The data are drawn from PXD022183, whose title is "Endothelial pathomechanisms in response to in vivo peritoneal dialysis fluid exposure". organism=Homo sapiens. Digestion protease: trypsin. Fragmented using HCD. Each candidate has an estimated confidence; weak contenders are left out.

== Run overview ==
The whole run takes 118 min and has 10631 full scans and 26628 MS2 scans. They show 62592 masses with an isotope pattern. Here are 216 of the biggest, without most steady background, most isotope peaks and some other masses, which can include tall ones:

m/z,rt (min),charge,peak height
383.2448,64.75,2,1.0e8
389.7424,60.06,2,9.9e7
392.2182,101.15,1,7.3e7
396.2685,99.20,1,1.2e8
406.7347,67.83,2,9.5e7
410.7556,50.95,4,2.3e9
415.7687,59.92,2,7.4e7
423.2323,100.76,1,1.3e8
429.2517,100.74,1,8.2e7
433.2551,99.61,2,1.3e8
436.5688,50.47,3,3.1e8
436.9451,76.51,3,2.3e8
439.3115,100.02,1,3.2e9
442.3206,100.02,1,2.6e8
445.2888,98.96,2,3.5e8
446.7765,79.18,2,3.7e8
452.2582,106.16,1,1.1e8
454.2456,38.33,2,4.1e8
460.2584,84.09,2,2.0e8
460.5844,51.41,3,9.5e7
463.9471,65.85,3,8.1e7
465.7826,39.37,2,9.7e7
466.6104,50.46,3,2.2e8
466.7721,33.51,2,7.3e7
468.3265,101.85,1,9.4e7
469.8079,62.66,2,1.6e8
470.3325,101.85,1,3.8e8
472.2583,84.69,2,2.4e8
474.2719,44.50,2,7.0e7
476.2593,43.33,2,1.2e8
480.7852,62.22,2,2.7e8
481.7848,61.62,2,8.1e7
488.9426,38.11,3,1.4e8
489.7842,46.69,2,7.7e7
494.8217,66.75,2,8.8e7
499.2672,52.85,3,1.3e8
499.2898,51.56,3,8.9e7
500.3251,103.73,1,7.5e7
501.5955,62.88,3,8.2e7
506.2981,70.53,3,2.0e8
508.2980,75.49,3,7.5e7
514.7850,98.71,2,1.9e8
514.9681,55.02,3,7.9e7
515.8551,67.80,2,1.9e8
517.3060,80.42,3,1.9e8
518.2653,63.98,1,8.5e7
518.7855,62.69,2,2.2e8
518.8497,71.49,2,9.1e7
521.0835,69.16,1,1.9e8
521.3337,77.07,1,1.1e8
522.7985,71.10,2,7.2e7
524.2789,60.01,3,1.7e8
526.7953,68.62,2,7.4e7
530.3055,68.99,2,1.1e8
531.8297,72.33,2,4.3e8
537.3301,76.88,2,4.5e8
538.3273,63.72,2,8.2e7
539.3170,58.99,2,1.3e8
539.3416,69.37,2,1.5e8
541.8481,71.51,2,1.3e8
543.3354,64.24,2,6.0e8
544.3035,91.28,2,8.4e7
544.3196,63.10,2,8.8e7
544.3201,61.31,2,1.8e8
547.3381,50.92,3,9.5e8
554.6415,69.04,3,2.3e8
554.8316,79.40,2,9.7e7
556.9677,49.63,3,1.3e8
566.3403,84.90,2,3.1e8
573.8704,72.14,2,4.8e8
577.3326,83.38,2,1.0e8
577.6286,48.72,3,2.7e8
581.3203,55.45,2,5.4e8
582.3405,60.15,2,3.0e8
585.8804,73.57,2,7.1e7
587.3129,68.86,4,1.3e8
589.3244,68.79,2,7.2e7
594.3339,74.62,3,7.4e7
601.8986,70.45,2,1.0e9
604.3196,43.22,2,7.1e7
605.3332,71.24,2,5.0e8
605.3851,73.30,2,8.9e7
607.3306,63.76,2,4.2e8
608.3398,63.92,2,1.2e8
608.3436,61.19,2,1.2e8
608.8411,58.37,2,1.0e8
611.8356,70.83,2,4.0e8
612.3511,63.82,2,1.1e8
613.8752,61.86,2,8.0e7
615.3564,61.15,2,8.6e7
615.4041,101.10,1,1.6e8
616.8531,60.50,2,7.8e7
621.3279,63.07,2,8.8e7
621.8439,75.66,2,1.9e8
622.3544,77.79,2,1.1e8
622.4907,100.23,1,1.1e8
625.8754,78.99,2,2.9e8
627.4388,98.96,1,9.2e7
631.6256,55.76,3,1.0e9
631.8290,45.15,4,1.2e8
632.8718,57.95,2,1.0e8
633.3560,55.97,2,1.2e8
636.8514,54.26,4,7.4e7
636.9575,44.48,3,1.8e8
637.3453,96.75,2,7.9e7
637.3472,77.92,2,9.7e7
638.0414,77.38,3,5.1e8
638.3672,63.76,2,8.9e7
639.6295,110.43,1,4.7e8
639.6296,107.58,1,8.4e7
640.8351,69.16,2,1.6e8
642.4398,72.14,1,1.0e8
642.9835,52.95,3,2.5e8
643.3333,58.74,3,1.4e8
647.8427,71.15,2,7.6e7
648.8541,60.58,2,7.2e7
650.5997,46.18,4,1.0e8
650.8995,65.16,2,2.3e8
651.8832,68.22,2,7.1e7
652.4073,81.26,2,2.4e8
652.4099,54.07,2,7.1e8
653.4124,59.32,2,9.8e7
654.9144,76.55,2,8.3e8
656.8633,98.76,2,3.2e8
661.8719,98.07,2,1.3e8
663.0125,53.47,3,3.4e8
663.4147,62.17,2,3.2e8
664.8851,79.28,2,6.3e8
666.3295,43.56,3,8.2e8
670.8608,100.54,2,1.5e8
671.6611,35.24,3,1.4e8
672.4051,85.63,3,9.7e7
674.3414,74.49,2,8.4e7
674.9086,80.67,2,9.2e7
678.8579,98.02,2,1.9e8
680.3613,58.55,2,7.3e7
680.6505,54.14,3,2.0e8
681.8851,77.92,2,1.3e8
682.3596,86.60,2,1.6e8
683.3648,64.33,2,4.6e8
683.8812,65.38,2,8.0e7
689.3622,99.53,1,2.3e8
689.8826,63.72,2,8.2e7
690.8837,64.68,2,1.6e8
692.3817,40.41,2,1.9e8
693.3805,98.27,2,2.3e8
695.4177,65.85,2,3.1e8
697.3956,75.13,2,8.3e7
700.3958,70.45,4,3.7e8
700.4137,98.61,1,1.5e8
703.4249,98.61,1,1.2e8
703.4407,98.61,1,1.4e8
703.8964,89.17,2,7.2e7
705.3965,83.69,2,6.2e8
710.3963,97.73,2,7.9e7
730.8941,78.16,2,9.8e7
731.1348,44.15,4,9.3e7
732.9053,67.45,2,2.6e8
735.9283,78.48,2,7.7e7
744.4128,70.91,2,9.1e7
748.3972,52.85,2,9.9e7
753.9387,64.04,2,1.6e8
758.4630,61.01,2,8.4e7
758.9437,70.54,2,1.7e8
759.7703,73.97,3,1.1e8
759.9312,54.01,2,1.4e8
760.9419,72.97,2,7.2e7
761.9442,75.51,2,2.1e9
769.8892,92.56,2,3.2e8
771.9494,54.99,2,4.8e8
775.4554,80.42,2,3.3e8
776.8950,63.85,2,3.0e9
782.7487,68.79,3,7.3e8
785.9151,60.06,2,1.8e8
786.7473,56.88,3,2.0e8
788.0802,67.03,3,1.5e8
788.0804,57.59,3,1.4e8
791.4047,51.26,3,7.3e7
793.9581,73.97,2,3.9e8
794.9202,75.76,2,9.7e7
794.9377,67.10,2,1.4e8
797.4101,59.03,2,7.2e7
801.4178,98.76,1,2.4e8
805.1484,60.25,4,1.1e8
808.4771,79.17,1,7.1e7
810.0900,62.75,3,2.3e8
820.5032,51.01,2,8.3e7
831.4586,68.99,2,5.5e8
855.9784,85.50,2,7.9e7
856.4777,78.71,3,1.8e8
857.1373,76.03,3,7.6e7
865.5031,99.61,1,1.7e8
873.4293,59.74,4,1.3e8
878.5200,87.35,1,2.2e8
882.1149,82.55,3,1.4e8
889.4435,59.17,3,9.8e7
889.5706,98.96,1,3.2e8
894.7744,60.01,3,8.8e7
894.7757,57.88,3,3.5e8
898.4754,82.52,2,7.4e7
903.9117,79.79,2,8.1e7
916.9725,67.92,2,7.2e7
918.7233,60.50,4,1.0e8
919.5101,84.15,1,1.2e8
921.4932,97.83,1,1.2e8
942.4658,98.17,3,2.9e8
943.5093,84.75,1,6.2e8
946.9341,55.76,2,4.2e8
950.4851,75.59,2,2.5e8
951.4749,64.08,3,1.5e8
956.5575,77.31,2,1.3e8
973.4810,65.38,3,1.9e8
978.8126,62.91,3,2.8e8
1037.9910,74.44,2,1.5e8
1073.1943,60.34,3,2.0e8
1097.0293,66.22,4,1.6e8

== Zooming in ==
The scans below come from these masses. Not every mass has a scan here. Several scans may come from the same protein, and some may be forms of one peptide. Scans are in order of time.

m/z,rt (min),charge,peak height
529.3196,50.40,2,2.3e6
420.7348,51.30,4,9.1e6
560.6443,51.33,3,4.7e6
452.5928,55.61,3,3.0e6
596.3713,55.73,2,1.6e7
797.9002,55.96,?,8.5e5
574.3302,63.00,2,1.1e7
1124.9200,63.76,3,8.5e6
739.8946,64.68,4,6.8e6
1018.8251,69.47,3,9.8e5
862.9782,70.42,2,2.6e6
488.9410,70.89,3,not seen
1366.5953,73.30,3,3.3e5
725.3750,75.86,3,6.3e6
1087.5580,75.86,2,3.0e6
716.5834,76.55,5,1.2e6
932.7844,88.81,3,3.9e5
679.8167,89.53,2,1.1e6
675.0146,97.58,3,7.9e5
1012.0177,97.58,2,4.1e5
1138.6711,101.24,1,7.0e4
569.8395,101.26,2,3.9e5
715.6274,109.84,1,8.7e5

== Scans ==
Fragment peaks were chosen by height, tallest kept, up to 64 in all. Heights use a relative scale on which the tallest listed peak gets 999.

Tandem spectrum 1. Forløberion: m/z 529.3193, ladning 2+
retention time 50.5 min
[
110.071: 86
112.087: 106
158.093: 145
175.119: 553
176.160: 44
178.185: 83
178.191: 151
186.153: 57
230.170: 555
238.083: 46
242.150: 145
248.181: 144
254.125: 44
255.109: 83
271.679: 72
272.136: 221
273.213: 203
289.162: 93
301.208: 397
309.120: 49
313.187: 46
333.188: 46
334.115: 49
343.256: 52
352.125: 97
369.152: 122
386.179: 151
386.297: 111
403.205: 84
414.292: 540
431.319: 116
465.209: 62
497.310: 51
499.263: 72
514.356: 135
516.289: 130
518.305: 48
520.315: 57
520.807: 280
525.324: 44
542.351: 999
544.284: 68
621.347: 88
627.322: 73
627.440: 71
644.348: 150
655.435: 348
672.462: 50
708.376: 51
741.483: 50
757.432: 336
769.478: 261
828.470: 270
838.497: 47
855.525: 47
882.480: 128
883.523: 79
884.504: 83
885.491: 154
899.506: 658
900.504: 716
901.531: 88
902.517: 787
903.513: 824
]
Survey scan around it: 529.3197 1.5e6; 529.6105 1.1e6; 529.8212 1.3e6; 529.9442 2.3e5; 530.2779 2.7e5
Matched peaks: y1 (175.12) | y2 (289.16) | y3 (403.21) | y4 (516.29) | y5 (644.35) | y6 (757.43) | b1 (301.21) | b2 (414.29) | b3 (542.35) | b4 (655.44) | b5 (769.48) | b6 (883.52) | y1-17 (158.09) | y2-17 (272.14) | y3-17 (386.18) | y4-17 (499.26) | y5-17 (627.32) | b3-17 (525.32) | a1 (273.21) | a2 (386.30) | a3 (514.36) | a4 (627.44) | a5 (741.48) | a6 (855.53) | precursor-18^2+ (520.32) | precursor-17^2+ (520.81) | internal LQ (242.15) | immonium R-17 (112.09) | intact tag (230.17)
Possible identities: {"[TMT6plex]-ALQLNNR": "99%"}
From: Complement C4-A (C4A, P0C0L4) (or a close relative)

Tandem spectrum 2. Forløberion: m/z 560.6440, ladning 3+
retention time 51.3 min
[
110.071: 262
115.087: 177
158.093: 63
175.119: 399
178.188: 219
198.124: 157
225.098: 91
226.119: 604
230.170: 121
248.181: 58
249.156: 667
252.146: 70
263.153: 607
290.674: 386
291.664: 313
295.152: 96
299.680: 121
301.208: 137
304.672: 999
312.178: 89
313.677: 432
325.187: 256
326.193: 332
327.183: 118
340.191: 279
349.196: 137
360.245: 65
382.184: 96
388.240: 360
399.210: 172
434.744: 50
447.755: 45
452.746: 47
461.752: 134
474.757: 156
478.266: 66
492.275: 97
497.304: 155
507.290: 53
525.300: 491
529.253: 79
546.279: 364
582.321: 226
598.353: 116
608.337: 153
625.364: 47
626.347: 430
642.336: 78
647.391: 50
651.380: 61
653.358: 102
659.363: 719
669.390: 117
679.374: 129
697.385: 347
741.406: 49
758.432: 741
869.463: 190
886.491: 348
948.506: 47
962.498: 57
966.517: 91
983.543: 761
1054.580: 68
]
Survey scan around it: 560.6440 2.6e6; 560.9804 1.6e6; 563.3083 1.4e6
Matched peaks: y1 (175.12) | y2 (312.18) | y3 (399.21) | y4 (546.28) | y5 (659.36) | y6 (758.43) | y7 (886.49) | y8 (983.54) | y8^2+ (492.28) | y9 (1054.58) | b1 (301.21) | b2 (388.24) | b3 (525.30) | b3^2+ (263.15) | b4 (626.35) | b4^2+ (313.68) | b5 (697.39) | b5^2+ (349.20) | b7^2+ (461.75) | y1-17 (158.09) | y2-17 (295.15) | y3-17 (382.18) | y4-17 (529.25) | y5-17 (642.34) | y6-17 (741.41) | y7-17 (869.46) | y7-18^2+ (434.74) | y8-17 (966.52) | b3-18 (507.29) | b4-18 (608.34) | b4-18^2+ (304.67) | b5-18 (679.37) | b5-18^2+ (340.19) | b7-18^2+ (452.75) | a2 (360.25) | a3 (497.30) | a4 (598.35) | a5 (669.39) | internal PQ-28 (198.12) | internal SH (225.10) | internal PQ (226.12) | internal PQV (325.19) | immonium H (110.07) | intact tag (230.17)
Possible identities: {"[TMT6plex]-ASHTAPQVLFSHR": "99%"}
From: Actin-related protein 2/3 complex subunit 2 (ARPC2, O15144)

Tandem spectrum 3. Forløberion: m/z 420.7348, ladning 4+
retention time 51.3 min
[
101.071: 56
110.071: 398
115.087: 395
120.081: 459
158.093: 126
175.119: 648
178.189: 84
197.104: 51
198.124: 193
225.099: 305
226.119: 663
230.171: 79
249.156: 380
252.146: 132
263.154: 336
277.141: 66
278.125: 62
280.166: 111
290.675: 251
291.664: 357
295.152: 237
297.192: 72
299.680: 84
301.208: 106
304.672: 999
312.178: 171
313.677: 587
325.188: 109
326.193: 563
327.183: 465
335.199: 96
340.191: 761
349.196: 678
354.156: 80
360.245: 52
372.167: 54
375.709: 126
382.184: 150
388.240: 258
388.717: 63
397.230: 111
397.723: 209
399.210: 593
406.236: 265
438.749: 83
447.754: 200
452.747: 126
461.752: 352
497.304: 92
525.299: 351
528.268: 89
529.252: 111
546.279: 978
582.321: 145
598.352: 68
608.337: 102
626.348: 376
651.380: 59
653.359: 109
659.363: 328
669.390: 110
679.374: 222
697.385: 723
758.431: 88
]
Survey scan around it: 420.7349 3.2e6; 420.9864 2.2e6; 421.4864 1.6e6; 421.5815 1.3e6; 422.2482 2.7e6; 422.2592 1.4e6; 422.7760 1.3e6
The same neutral mass as scan 2, at another charge and at about the same time. The peaks in common include that scan's b5^2+, b7^2+, y1, y2, y3, y4, y5 and y6.
Matched peaks: y1 (175.12) | y2 (312.18) | y3 (399.21) | y4 (546.28) | y5 (659.36) | y6 (758.43) | b1 (301.21) | b2 (388.24) | b3 (525.30) | b3^2+ (263.15) | b4 (626.35) | b4^2+ (313.68) | b5 (697.39) | b5^2+ (349.20) | b6^2+ (397.72) | b7^2+ (461.75) | y1-17 (158.09) | y2-17 (295.15) | y3-17 (382.18) | y4-18 (528.27) | y4-17 (529.25) | b4-18 (608.34) | b4-18^2+ (304.67) | b5-18 (679.37) | b5-18^2+ (340.19) | b6-18^2+ (388.72) | b7-18^2+ (452.75) | a2 (360.25) | a3 (497.30) | a4 (598.35) | a5 (669.39) | internal SH-28 (197.10) | internal PQ-28 (198.12) | internal SH (225.10) | internal PQ (226.12) | internal PQV (325.19) | internal FSH-18 (354.16) | internal FSH (372.17) | immonium Q (101.07) | immonium H (110.07) | immonium F (120.08) | intact tag (230.17)
Possible identities: {"[TMT6plex]-ASHTAPQVLFSHR": "99%"}
From: Actin-related protein 2/3 complex subunit 2 (ARPC2, O15144)

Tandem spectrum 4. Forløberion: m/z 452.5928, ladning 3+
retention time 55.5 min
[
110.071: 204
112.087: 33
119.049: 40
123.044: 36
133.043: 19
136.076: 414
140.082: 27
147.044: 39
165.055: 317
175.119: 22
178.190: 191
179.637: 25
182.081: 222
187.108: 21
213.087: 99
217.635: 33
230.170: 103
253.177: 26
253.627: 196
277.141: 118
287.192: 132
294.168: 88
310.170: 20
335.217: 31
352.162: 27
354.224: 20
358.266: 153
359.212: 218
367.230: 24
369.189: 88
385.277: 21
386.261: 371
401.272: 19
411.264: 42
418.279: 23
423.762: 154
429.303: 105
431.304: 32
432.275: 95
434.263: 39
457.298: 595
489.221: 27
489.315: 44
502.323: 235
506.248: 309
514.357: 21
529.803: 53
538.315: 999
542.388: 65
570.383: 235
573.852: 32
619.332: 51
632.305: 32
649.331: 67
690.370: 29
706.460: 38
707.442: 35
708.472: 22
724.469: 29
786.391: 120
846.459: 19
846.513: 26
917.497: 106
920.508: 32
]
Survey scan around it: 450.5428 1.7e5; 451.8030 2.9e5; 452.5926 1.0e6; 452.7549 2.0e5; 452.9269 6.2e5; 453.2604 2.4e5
Matched peaks: y1 (182.08) | y5 (649.33) | y6 (786.39) | b1 (287.19) | b2 (386.26) | b3 (457.30) | b4 (570.38) | b5 (707.44) | b5^2+ (354.22) | b6^2+ (432.28) | b8^2+ (538.32) | y5-17 (632.31) | b6-17 (846.51) | b6-17^2+ (423.76) | b8-17^2+ (529.80) | a2 (358.27) | a3 (429.30) | a4 (542.39) | internal PD (213.09) | internal HR (294.17) | internal RPD (369.19) | internal HRPD (506.25) | immonium H (110.07) | immonium R-17 (112.09) | immonium Y (136.08) | intact tag (230.17)
Possible identities: {"[TMT6plex]-GVALHRPDVY": "99%"}
From: Immunoglobulin heavy constant mu (IGHM, P01871) (or a close relative)

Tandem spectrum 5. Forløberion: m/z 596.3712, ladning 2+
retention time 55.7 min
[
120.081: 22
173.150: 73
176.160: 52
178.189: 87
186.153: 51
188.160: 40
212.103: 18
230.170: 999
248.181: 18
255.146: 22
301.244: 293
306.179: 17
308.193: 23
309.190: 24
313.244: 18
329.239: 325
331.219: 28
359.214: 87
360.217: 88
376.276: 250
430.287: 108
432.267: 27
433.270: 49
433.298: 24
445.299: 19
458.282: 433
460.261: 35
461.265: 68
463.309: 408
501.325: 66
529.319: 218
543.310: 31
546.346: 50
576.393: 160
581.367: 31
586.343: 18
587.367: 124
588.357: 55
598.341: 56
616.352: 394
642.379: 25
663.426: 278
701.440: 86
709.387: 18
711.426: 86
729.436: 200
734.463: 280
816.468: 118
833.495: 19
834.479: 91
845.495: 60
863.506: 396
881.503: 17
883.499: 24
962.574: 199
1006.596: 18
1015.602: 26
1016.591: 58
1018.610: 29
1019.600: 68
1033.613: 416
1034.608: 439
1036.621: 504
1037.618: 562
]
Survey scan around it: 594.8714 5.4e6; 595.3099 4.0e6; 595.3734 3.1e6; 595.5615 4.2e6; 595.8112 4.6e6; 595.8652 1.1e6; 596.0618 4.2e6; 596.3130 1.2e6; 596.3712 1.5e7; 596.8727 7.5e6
Matched peaks: y1 (376.28) | y2 (463.31) | y3 (576.39) | y4 (663.43) | y5 (734.46) | y6 (863.51) | b1 (329.24) | b2 (458.28) | b3 (529.32) | b4 (616.35) | b5 (729.44) | b6 (816.47) | y2-18 (445.30) | y6-18 (845.50) | b4-18 (598.34) | b5-18 (711.43) | a1 (301.24) | a2 (430.29) | a3 (501.33) | a4 (588.36) | a5 (701.44) | precursor-18^2+ (587.37) | intact tag (230.17)
Possible identities: {"[TMT6plex]-VEASISK[TMT6plex]": "99%"}
From: Complement C4-A (C4A, P0C0L4) (or a close relative)

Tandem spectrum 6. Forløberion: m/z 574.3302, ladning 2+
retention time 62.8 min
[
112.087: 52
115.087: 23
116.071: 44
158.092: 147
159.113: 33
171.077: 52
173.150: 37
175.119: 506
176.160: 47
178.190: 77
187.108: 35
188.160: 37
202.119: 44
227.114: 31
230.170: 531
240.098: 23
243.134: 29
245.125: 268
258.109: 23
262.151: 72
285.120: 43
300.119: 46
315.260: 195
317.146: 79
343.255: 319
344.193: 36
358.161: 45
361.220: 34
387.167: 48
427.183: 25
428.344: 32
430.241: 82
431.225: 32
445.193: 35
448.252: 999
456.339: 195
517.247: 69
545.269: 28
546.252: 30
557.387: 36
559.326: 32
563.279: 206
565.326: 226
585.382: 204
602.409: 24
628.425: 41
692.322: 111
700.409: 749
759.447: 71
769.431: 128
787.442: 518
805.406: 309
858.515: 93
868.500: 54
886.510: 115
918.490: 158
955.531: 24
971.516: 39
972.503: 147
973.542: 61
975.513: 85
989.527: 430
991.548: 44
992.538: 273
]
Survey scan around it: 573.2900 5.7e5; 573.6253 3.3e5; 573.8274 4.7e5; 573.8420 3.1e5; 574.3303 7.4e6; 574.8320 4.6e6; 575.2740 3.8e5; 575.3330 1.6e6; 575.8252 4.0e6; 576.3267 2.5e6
Matched peaks: y1 (175.12) | y2 (262.15) | y3 (361.22) | y4 (448.25) | y5 (563.28) | y6 (692.32) | y7 (805.41) | b1 (343.26) | b2 (456.34) | b3 (585.38) | b4 (700.41) | b5 (787.44) | b6 (886.51) | b7 (973.54) | y1-17 (158.09) | y2-17 (245.13) | y3-17 (344.19) | y4-18 (430.24) | y4-17 (431.23) | y5-18 (545.27) | y5-17 (546.25) | b5-18 (769.43) | b6-18 (868.50) | b7-18 (955.53) | a1 (315.26) | a2 (428.34) | a3 (557.39) | a5 (759.45) | a6 (858.52) | precursor-18^2+ (565.33) | internal SV-28 (159.11) | internal SV (187.11) | internal LE (243.13) | internal LED (358.16) | internal LEDS (445.19) | immonium R-17 (112.09) | intact tag (230.17)
Possible identities: {"[TMT6plex]-LLEDSVSR": "99%"}
From: Paralemmin-1 (PALM, O75781)

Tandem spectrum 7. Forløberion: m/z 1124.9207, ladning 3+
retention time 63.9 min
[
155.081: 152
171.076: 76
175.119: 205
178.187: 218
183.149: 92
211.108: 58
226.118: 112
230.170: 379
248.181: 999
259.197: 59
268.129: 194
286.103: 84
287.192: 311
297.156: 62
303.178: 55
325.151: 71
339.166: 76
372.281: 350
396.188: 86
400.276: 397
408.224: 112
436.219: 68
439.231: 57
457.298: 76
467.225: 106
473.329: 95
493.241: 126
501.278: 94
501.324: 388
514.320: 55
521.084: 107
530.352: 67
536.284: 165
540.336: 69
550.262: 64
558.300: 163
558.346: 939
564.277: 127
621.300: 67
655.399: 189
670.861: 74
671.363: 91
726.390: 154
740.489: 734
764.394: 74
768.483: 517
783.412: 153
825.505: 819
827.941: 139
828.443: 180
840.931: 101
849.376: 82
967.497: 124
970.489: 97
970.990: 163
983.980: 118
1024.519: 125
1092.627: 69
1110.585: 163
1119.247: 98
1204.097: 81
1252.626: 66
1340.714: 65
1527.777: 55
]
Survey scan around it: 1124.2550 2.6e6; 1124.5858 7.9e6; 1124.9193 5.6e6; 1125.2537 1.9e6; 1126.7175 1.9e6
Matched peaks: y1 (175.12) | y3 (303.18) | y11^2+ (493.24) | b1 (287.19) | b2 (400.28) | b3 (501.32) | b4 (558.35) | b5 (655.40) | b6 (768.48) | b7 (825.51) | b10 (1092.63) | b4-18 (540.34) | a1 (259.20) | a2 (372.28) | a3 (473.33) | a4 (530.35) | a6 (740.49) | precursor-17^3+ (1119.25) | internal GP (155.08) | internal P[Oxidation]G (171.08) | internal PP[Oxidation] (211.11) | internal GPA (226.12) | internal GPP[Oxidation] (268.13) | internal PAGA (297.16) | internal GPP[Oxidation]G (325.15) | internal P[Oxidation]GPA (339.17) | internal P[Oxidation]GPAG (396.19) | internal PP[Oxidation]GPA (436.22) | internal P[Oxidation]GPAGA (467.23) | intact tag (230.17)
Possible identities: {"[TMT6plex]-GLTGPIGPP[Oxidation]GPAGANGEK[TMT6plex]GEVGP[Oxidation]P[Oxidation]GP[Oxidation]AGSAGAR": "20%", "[TMT6plex]-GLTGPIGPP[Oxidation]GP[Oxidation]AGANGEK[TMT6plex]GEVGP[Oxidation]P[Oxidation]GPAGSAGAR": "5%", "[TMT6plex]-GLTGPIGPP[Oxidation]GP[Oxidation]AGANGEK[TMT6plex]GEVGPP[Oxidation]GP[Oxidation]AGSAGAR": "5%", "anything else": "70%"}
Localization is not certain.
From: Collagen alpha-1(II) chain (COL2A1, P02458), if the peptide is right

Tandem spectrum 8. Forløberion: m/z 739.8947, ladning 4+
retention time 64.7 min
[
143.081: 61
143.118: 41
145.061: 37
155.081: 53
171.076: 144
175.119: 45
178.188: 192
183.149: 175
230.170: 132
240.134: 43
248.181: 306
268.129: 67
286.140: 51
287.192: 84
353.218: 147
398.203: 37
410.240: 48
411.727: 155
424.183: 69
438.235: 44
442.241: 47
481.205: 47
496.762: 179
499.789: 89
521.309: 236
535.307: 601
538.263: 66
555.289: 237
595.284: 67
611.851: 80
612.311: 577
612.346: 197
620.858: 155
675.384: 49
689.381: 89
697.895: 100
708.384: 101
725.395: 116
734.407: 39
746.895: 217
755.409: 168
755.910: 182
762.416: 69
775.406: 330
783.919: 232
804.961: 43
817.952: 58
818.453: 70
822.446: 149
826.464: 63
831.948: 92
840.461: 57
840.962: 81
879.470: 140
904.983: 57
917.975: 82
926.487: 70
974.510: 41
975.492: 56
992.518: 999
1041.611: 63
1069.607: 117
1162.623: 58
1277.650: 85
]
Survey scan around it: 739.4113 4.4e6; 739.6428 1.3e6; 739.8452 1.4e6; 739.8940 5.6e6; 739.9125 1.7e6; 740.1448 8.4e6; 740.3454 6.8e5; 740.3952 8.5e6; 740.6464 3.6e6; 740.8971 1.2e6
Matched peaks: y1 (175.12) | y4 (442.24) | y5 (555.29) | y6 (612.31) | y7 (725.40) | y8 (822.45) | y8^2+ (411.73) | y9 (879.47) | y10 (992.52) | y10^2+ (496.76) | y12 (1162.62) | b1 (287.19) | b16^2+ (926.49) | y5-17 (538.26) | y6-17 (595.28) | y10-17 (975.49) | b14-18^2+ (831.95) | b16-17^2+ (917.98) | b17-17^2+ (974.51) | internal P[Oxidation]GP (268.13) | internal NGIP[Oxidation] (398.20) | internal P[Oxidation]GPIG (438.24) | intact tag (230.17)
Possible identities: {"[TMT6plex]-GP[Oxidation]P[Oxidation]GP[Oxidation]VGPSGK[TMT6plex]DGANGIP[Oxidation]GPIGP[Oxidation]P[Oxidation]GPR": "10%", "[TMT6plex]-GPP[Oxidation]GP[Oxidation]VGP[Oxidation]SGK[TMT6plex]DGANGIP[Oxidation]GPIGP[Oxidation]P[Oxidation]GPR": "10%", "[TMT6plex]-GP[Oxidation]P[Oxidation]GPVGP[Oxidation]SGK[TMT6plex]DGANGIP[Oxidation]GPIGP[Oxidation]P[Oxidation]GPR": "10%", "anything else": "70%"}
Localization is not certain.
From: Collagen alpha-1(II) chain (COL2A1, P02458), if the peptide is right

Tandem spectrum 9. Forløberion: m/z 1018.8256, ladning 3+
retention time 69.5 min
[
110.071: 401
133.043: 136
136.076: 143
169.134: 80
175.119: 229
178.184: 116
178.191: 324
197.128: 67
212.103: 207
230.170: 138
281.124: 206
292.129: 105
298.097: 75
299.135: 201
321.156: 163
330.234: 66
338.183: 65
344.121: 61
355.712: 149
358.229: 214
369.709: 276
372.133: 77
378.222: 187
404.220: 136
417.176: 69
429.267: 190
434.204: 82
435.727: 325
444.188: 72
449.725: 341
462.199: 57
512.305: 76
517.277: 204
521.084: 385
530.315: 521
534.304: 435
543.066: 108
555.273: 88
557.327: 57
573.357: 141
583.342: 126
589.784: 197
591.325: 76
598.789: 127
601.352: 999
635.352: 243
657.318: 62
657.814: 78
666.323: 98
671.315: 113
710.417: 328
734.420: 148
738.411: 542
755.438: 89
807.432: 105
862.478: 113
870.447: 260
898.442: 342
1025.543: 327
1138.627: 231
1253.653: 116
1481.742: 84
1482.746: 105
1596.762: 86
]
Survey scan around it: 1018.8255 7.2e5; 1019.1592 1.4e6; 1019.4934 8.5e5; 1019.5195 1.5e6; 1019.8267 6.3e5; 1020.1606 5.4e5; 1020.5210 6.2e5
Matched peaks: y1 (175.12) | y2 (338.18) | y4 (534.30) | y5 (635.35) | y6 (734.42) | y7 (862.48) | y8 (1025.54) | y9 (1138.63) | y10 (1253.65) | y12 (1481.74) | y13 (1596.76) | b1 (358.23) | b2 (429.27) | b3 (530.32) | b4 (601.35) | b5 (738.41) | b5^2+ (369.71) | b6 (898.44) | b6^2+ (449.73) | b8^2+ (555.27) | b9^2+ (598.79) | y2-17 (321.16) | y4-17 (517.28) | b3-18 (512.31) | b4-18 (583.34) | b9-18^2+ (589.78) | b10-18^2+ (671.32) | a1 (330.23) | a4 (573.36) | a5 (710.42) | a6 (870.45) | internal PV-28 (169.13) | internal PV (197.13) | internal PN (212.10) | internal PNS-18 (281.12) | internal YQ (292.13) | internal HC[Carbamidomethyl] (298.10) | internal PNS (299.14) | internal N[Deamidated]NN (344.12) | internal C[Carbamidomethyl]PN (372.13) | internal PNSY (462.20) | immonium H (110.07) | immonium C(cam) (133.04) | immonium Y (136.08) | intact tag (230.17) | y12 13C (1482.75)
Possible identities: {"[TMT6plex]-QATAHC[Carbamidomethyl]PNSYVN[Deamidated]NNDIYQVTPVYR": "75%", "[TMT6plex]-QATAHC[Carbamidomethyl]PNSYVNNN[Deamidated]DIYQVTPVYR": "15%", "[TMT6plex]-QATAHC[Carbamidomethyl]PNSYVNN[Deamidated]NDIYQVTPVYR": "5%"}
Localization is not certain.
From: Tubulointerstitial nephritis antigen-like (TINAGL1, Q9GZM7)

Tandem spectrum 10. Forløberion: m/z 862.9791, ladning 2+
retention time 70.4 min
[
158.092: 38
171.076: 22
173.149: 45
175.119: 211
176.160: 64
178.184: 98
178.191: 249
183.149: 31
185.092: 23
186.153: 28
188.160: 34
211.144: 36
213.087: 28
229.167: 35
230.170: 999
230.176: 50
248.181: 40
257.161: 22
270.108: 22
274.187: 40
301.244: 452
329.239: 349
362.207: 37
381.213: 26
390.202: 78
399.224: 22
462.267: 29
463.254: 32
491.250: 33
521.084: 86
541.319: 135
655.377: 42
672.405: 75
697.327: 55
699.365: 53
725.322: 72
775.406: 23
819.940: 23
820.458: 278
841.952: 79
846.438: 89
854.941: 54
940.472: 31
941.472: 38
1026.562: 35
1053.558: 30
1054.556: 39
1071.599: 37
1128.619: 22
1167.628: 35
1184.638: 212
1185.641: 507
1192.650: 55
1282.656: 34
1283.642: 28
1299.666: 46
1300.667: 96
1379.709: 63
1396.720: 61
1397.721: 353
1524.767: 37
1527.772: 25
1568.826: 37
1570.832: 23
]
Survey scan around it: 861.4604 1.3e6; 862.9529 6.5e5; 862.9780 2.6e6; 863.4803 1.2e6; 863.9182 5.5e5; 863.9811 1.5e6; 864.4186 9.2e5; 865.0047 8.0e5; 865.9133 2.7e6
Matched peaks: y1 (175.12) | y2 (274.19) | y4 (462.27) | y6 (672.41) | y14 (1184.64) | y15 (1299.67) | y16 (1396.72) | b1 (329.24) | b3 (541.32) | b10 (940.47) | b11 (1053.56) | y1-17 (158.09) | y2-17 (257.16) | y6-17 (655.38) | a1 (301.24) | internal PN[Deamidated]G (270.11) | internal PIST (399.22) | intact tag (230.17) | b11 13C (1054.56)
Possible identities: {"[TMT6plex]-VPN[Deamidated]GGGGGGGLPISTVR": "99%"}
From: Cyclin-dependent kinase 4 (CDK4, P11802)

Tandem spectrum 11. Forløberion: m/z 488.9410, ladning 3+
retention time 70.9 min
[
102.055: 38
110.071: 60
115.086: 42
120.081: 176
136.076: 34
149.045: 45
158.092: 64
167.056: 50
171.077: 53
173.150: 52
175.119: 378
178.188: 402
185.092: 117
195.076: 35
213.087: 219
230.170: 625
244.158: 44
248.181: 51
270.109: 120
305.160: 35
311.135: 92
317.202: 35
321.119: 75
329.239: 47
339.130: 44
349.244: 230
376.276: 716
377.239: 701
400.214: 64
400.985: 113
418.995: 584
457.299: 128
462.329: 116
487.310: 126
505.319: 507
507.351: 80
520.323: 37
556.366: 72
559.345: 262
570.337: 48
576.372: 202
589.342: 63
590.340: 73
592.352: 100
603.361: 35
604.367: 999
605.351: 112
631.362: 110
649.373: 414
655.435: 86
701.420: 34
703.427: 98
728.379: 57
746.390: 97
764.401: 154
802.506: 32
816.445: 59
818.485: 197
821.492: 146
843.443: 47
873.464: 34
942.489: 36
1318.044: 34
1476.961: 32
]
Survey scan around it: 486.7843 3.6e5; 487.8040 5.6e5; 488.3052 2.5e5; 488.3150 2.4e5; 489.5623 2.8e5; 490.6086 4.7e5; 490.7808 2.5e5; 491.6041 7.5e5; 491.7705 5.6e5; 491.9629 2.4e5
Matched peaks: y1 (376.28) | y2 (505.32) | y3 (592.35) | y4 (649.37) | y5 (764.40) | b1 (377.24) | b3 (604.37) | b4 (701.42) | b5 (816.45) | b6 (873.46) | y2-18 (487.31) | y2-18^2+ (244.16) | y4-18 (631.36) | y5-18 (746.39) | y6-18 (843.44) | b7-18 (942.49) | a1 (349.24) | a2 (462.33) | a3 (576.37) | internal PD-28 (185.09) | internal PD (213.09) | internal PDG (270.11) | immonium E (102.06) | immonium F (120.08) | intact tag (230.17)
Possible identities: {"[TMT6plex]-FLNPDGSEK[TMT6plex]": "99%"}
From: Prostacyclin synthase (PTGIS, Q16647)

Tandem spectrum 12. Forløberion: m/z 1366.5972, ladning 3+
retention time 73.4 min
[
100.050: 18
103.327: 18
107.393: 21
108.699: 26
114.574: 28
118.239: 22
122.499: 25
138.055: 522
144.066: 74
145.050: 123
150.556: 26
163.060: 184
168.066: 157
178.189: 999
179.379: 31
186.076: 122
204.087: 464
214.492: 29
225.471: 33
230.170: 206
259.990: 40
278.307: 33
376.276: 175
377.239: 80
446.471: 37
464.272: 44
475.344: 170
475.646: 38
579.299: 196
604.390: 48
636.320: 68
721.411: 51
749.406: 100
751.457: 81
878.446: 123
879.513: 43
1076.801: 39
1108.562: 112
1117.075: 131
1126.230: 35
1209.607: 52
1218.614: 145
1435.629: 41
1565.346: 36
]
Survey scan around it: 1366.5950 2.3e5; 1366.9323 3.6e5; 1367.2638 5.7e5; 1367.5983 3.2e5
Matched peaks: y1 (376.28) | y2 (475.34) | y3 (604.39) | y4 (751.46) | y5 (879.51) | b1 (377.24) | b2 (464.27) | b3 (579.30) | b4 (636.32) | b5 (749.41) | b6 (878.45) | a5 (721.41) | HexNAc fragment oxonium (138.06) | HexNAc fragment oxonium (144.07) | HexNAc-2H2O oxonium (168.07) | HexNAc-H2O oxonium (186.08) | HexNAc oxonium (204.09) | Y0^2+ (1117.08) | Y1^2+ (1218.61) | intact tag (230.17)
Possible identities: {"[TMT6plex]-FSDGLESN[Glycan:HexNAc2Hex9]SSTQFEVK[TMT6plex]": "90%"}
From: Complement C4-A (C4A, P0C0L4) (or a close relative)

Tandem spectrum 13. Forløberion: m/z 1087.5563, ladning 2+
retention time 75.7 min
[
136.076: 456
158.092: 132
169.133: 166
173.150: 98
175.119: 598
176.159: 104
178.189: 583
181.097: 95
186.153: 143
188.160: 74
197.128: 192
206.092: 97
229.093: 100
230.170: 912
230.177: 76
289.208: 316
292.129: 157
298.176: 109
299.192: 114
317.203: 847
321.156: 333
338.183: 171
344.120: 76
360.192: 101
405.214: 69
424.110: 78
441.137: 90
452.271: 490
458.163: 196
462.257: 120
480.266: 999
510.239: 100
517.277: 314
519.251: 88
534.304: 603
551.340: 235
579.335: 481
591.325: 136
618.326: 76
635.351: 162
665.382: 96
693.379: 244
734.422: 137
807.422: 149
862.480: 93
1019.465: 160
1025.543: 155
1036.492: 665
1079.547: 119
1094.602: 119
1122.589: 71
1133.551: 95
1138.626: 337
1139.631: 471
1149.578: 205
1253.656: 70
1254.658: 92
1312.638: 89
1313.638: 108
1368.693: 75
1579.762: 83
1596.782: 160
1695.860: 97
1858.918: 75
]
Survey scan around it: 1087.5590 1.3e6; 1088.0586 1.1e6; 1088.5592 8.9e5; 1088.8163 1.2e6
Matched peaks: y1 (175.12) | y2 (338.18) | y4 (534.30) | y5 (635.35) | y6 (734.42) | y7 (862.48) | y8 (1025.54) | y9 (1138.63) | y10 (1253.66) | b1 (317.20) | b2 (480.27) | b3 (579.34) | b4 (693.38) | b5 (807.42) | b7 (1036.49) | b8 (1149.58) | b9 (1312.64) | y1-17 (158.09) | y2-17 (321.16) | y4-17 (517.28) | y5-17 (618.33) | b2-18 (462.26) | b7-17 (1019.47) | a1 (289.21) | a2 (452.27) | a3 (551.34) | a4 (665.38) | internal PV-28 (169.13) | internal PV (197.13) | internal NN (229.09) | internal YQ (292.13) | internal VTP (298.18) | internal NND (344.12) | internal PVY (360.19) | internal IYQ (405.21) | internal NNND (458.16) | immonium Y (136.08) | intact tag (230.17) | y9 13C (1139.63) | y10 13C (1254.66) | b9 13C (1313.64)
Possible identities: {"[TMT6plex]-SYVNNNDIYQVTPVYR": "99%"}
From: Tubulointerstitial nephritis antigen-like (TINAGL1, Q9GZM7)

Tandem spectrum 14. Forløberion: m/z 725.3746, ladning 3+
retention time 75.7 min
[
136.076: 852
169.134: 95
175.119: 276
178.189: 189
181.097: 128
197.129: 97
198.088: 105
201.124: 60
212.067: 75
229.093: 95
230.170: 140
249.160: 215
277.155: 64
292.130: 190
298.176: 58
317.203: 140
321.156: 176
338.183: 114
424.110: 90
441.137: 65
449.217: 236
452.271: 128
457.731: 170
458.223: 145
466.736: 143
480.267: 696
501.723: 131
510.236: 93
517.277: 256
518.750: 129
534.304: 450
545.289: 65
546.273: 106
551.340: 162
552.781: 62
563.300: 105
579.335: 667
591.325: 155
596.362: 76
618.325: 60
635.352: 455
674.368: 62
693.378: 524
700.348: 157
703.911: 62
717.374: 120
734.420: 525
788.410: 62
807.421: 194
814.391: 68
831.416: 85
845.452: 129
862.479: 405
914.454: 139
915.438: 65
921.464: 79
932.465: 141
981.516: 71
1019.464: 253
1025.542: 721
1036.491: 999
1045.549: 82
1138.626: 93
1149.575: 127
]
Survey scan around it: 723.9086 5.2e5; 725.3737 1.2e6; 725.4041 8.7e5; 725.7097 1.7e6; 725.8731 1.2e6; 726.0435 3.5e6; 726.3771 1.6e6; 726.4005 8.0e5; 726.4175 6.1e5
Same neutral mass as scan 13, at another charge and at about the same time. Shared peaks include that scan's y1, y2, y4, y5, y6, y7, y8 and y9.
Matched peaks: y1 (175.12) | y2 (338.18) | y4 (534.30) | y5 (635.35) | y6 (734.42) | y7 (862.48) | y8 (1025.54) | y9 (1138.63) | b1 (317.20) | b2 (480.27) | b3 (579.34) | b4 (693.38) | b5 (807.42) | b6 (921.46) | b7 (1036.49) | b8 (1149.58) | y2-17 (321.16) | y4-17 (517.28) | y5-17 (618.33) | y7-17 (845.45) | b7-17 (1019.46) | a2 (452.27) | a3 (551.34) | internal PV-28 (169.13) | internal PV (197.13) | internal VT (201.12) | internal NN (229.09) | internal IY-28 (249.16) | internal IY (277.16) | internal YQ (292.13) | internal VTP (298.18) | immonium Y (136.08) | intact tag (230.17)
Possible identities: {"[TMT6plex]-SYVNNNDIYQVTPVYR": "99%"}
From: Tubulointerstitial nephritis antigen-like (TINAGL1, Q9GZM7)

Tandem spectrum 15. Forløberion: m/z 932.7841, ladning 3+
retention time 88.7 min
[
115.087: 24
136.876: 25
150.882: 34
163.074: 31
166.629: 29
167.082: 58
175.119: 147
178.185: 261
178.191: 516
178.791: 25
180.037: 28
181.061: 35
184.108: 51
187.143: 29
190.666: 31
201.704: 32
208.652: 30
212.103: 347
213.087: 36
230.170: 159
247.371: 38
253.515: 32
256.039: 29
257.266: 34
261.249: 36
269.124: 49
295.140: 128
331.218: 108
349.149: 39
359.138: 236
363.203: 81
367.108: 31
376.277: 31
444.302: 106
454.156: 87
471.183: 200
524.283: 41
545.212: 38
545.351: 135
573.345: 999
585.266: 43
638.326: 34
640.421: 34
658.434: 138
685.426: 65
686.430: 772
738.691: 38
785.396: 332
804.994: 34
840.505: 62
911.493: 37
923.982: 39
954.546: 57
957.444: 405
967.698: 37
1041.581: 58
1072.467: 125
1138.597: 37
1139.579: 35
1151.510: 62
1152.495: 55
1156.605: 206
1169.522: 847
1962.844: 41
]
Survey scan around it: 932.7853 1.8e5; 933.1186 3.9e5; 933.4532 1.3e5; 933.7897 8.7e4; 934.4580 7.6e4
Matched peaks: y1 (175.12) | y4 (524.28) | y5 (638.33) | y6 (785.40) | y8 (957.44) | y9 (1072.47) | y10 (1169.52) | y10^2+ (585.27) | b1 (331.22) | b2 (444.30) | b3 (573.35) | b4 (686.43) | b6 (840.51) | b7 (954.55) | b8 (1041.58) | b9 (1156.61) | y10-18 (1151.51) | y10-17 (1152.50) | b9-18 (1138.60) | b9-17 (1139.58) | a3 (545.35) | a4 (658.43) | internal PN-28 (184.11) | internal PN (212.10) | internal DP (213.09) | internal PGN (269.12) | internal FNS (349.15) | internal PNM[Oxidation] (359.14) | internal PGNSD (471.18) | intact tag (230.17)
Possible identities: {"[TMT6plex]-TLEIPGNSDPNM[Oxidation]IPDGDFNSYVR": "99%"}
From: Complement C4-A (C4A, P0C0L4) (or a close relative)

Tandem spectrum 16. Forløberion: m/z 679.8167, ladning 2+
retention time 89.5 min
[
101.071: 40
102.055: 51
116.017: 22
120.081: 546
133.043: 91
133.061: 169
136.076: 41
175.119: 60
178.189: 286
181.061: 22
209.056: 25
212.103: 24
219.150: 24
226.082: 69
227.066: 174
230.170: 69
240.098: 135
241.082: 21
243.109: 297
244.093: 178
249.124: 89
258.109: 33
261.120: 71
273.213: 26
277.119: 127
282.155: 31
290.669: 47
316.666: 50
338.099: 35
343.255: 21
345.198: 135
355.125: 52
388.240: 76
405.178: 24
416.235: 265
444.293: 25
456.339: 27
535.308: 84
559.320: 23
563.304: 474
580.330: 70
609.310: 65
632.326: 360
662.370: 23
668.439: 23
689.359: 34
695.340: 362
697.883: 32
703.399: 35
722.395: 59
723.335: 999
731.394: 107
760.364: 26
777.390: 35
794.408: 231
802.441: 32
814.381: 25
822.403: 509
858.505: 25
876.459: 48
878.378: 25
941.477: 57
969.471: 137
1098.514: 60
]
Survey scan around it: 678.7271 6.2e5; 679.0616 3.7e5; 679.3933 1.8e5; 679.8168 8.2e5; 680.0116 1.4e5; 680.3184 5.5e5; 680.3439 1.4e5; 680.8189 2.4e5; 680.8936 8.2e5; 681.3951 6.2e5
Matched peaks: y1 (133.06) | y2 (261.12) | b1 (345.20) | b2 (416.24) | b3 (563.30) | b4 (723.34) | b5 (822.40) | b6 (969.47) | b7 (1098.51) | y2-18 (243.11) | y2-17 (244.09) | a2 (388.24) | a3 (535.31) | a4 (695.34) | a5 (794.41) | a6 (941.48) | internal EQ-18 (240.10) | internal FE-28 (249.12) | internal EQ (258.11) | internal FE (277.12) | internal FEQ (405.18) | immonium Q (101.07) | immonium E (102.06) | immonium F (120.08) | immonium C(cam) (133.04) | intact tag (230.17)
Possible identities: {"[TMT6plex]-DAFC[Carbamidomethyl]VFEQN": "99%"}
From: Amine oxidase [copper-containing] 3 (AOC3, Q16853)

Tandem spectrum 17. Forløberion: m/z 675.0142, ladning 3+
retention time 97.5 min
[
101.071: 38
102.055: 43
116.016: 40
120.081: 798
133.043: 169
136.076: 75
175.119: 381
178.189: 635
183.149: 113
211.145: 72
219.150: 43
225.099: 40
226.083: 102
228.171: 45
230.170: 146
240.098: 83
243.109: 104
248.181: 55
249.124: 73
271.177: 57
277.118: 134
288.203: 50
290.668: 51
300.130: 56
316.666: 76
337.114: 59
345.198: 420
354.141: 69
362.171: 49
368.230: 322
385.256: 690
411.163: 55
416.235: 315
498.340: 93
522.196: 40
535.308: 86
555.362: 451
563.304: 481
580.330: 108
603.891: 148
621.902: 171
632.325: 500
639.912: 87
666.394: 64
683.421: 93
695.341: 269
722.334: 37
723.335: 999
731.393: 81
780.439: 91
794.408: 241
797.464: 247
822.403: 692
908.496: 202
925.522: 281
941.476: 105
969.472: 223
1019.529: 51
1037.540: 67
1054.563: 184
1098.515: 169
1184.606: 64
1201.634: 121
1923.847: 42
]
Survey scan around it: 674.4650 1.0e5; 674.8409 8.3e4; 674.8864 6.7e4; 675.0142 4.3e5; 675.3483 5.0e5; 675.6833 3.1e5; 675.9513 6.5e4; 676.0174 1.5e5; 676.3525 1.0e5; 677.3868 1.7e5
Compared with scan 16, this peptide measures about 664.40 Da heavier. Shared peaks include that scan's b1, b2, b3, b4, b5, b6 and b7. Moved by the same mass: scan 16's y1 to 797.46 (y7 here), y2 to 925.52 (y8 here).
Matched peaks: y1 (175.12) | y2 (288.20) | y3 (385.26) | y4 (498.34) | y5 (555.36) | y6 (683.42) | y7 (797.46) | y8 (925.52) | y9 (1054.56) | y10 (1201.63) | b1 (345.20) | b2 (416.24) | b3 (563.30) | b4 (723.34) | b5 (822.40) | b6 (969.47) | b7 (1098.52) | y2-17 (271.18) | y3-17 (368.23) | y6-17 (666.39) | y7-17 (780.44) | y8-17 (908.50) | y9-17 (1037.54) | y10-17 (1184.61) | a3 (535.31) | a4 (695.34) | a5 (794.41) | a6 (941.48) | internal LP-28 (183.15) | internal LP (211.15) | internal QN (243.11) | internal FE-28 (249.12) | internal FE (277.12) | internal NQG (300.13) | immonium Q (101.07) | immonium E (102.06) | immonium F (120.08) | immonium C(cam) (133.04) | intact tag (230.17)
Possible identities: {"[TMT6plex]-DAFC[Carbamidomethyl]VFEQNQGLPLR": "99%"}
From: Amine oxidase [copper-containing] 3 (AOC3, Q16853)

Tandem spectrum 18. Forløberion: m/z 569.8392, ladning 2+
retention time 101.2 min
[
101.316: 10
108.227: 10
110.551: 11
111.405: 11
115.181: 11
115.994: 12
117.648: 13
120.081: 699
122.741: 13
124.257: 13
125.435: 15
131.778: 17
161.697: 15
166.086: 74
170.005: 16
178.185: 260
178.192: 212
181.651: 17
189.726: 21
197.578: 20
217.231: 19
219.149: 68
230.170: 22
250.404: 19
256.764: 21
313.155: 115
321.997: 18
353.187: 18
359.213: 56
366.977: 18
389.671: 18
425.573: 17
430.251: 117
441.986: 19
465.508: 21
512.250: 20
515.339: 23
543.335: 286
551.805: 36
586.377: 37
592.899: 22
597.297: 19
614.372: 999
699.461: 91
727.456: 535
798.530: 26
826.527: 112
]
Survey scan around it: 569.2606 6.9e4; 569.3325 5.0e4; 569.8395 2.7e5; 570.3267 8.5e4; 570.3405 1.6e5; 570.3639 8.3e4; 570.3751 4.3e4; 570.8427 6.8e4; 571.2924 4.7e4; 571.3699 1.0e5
Matched peaks: y1 (166.09) | y2 (313.16) | b1 (359.21) | b2 (430.25) | b3 (543.34) | b4 (614.37) | b5 (727.46) | b6 (826.53) | a3 (515.34) | a4 (586.38) | a5 (699.46) | a6 (798.53) | immonium F (120.08) | intact tag (230.17)
Possible identities: {"[TMT6plex]-EALAIVFF": "99%"}
From: Amine oxidase [copper-containing] 3 (AOC3, Q16853)

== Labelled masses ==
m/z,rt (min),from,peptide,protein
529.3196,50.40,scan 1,[TMT6plex]-ALQLNNR,C4A (or a close relative)
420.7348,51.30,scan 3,[TMT6plex]-ASHTAPQVLFSHR,ARPC2
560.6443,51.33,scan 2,[TMT6plex]-ASHTAPQVLFSHR,ARPC2
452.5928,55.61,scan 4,[TMT6plex]-GVALHRPDVY,IGHM (or a close relative)
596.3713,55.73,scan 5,[TMT6plex]-VEASISK[TMT6plex],C4A (or a close relative)
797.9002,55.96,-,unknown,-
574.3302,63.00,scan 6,[TMT6plex]-LLEDSVSR,PALM
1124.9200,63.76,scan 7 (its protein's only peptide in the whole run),[TMT6plex]-GLTGPIGPP[Oxidation]GPAGANGEK[TMT6plex]GEVGP[Oxidation]P[Oxidation]GP[Oxidation]AGSAGAR (only a guess),"COL2A1, if the peptide is right (rests on one peptide)"
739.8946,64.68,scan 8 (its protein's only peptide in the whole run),[TMT6plex]-GP[Oxidation]P[Oxidation]GP[Oxidation]VGPSGK[TMT6plex]DGANGIP[Oxidation]GPIGP[Oxidation]P[Oxidation]GPR (only a guess),"COL2A1, if the peptide is right (rests on one peptide)"
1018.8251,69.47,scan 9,[TMT6plex]-QATAHC[Carbamidomethyl]PNSYVN[Deamidated]NNDIYQVTPVYR (site uncertain),TINAGL1
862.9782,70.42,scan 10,[TMT6plex]-VPN[Deamidated]GGGGGGGLPISTVR,CDK4
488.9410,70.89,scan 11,[TMT6plex]-FLNPDGSEK[TMT6plex],PTGIS
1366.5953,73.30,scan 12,[TMT6plex]-FSDGLESN[Glycan:HexNAc2Hex9]SSTQFEVK[TMT6plex],C4A (or a close relative)
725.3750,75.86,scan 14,[TMT6plex]-SYVNNNDIYQVTPVYR,TINAGL1
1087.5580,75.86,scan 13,[TMT6plex]-SYVNNNDIYQVTPVYR,TINAGL1
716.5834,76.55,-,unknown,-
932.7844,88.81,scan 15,[TMT6plex]-TLEIPGNSDPNM[Oxidation]IPDGDFNSYVR,C4A (or a close relative)
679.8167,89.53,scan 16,[TMT6plex]-DAFC[Carbamidomethyl]VFEQN,AOC3
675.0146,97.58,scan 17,[TMT6plex]-DAFC[Carbamidomethyl]VFEQNQGLPLR,AOC3
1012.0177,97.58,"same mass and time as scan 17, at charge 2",[TMT6plex]-DAFC[Carbamidomethyl]VFEQNQGLPLR,AOC3
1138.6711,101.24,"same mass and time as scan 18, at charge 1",[TMT6plex]-EALAIVFF,AOC3
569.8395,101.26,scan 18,[TMT6plex]-EALAIVFF,AOC3
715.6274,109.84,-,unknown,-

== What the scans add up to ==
- Scans 1, 5, 12 and 15: 4 peptides of Complement C4-A (C4A, P0C0L4). These scans cover residues 219-234, 957-979, 1168-1174 and 1343-1349 of its 1744 residues. Each could also come from a close relative.
- Scans 9, 13 and 14: 2 peptides of Tubulointerstitial nephritis antigen-like (TINAGL1, Q9GZM7). These scans cover residues 322-345 of its 467 residues.
- Scans 16, 17 and 18: 3 peptides of Amine oxidase [copper-containing] 3 (AOC3, Q16853). These scans cover residues 123-130 and 427-441 of its 763 residues.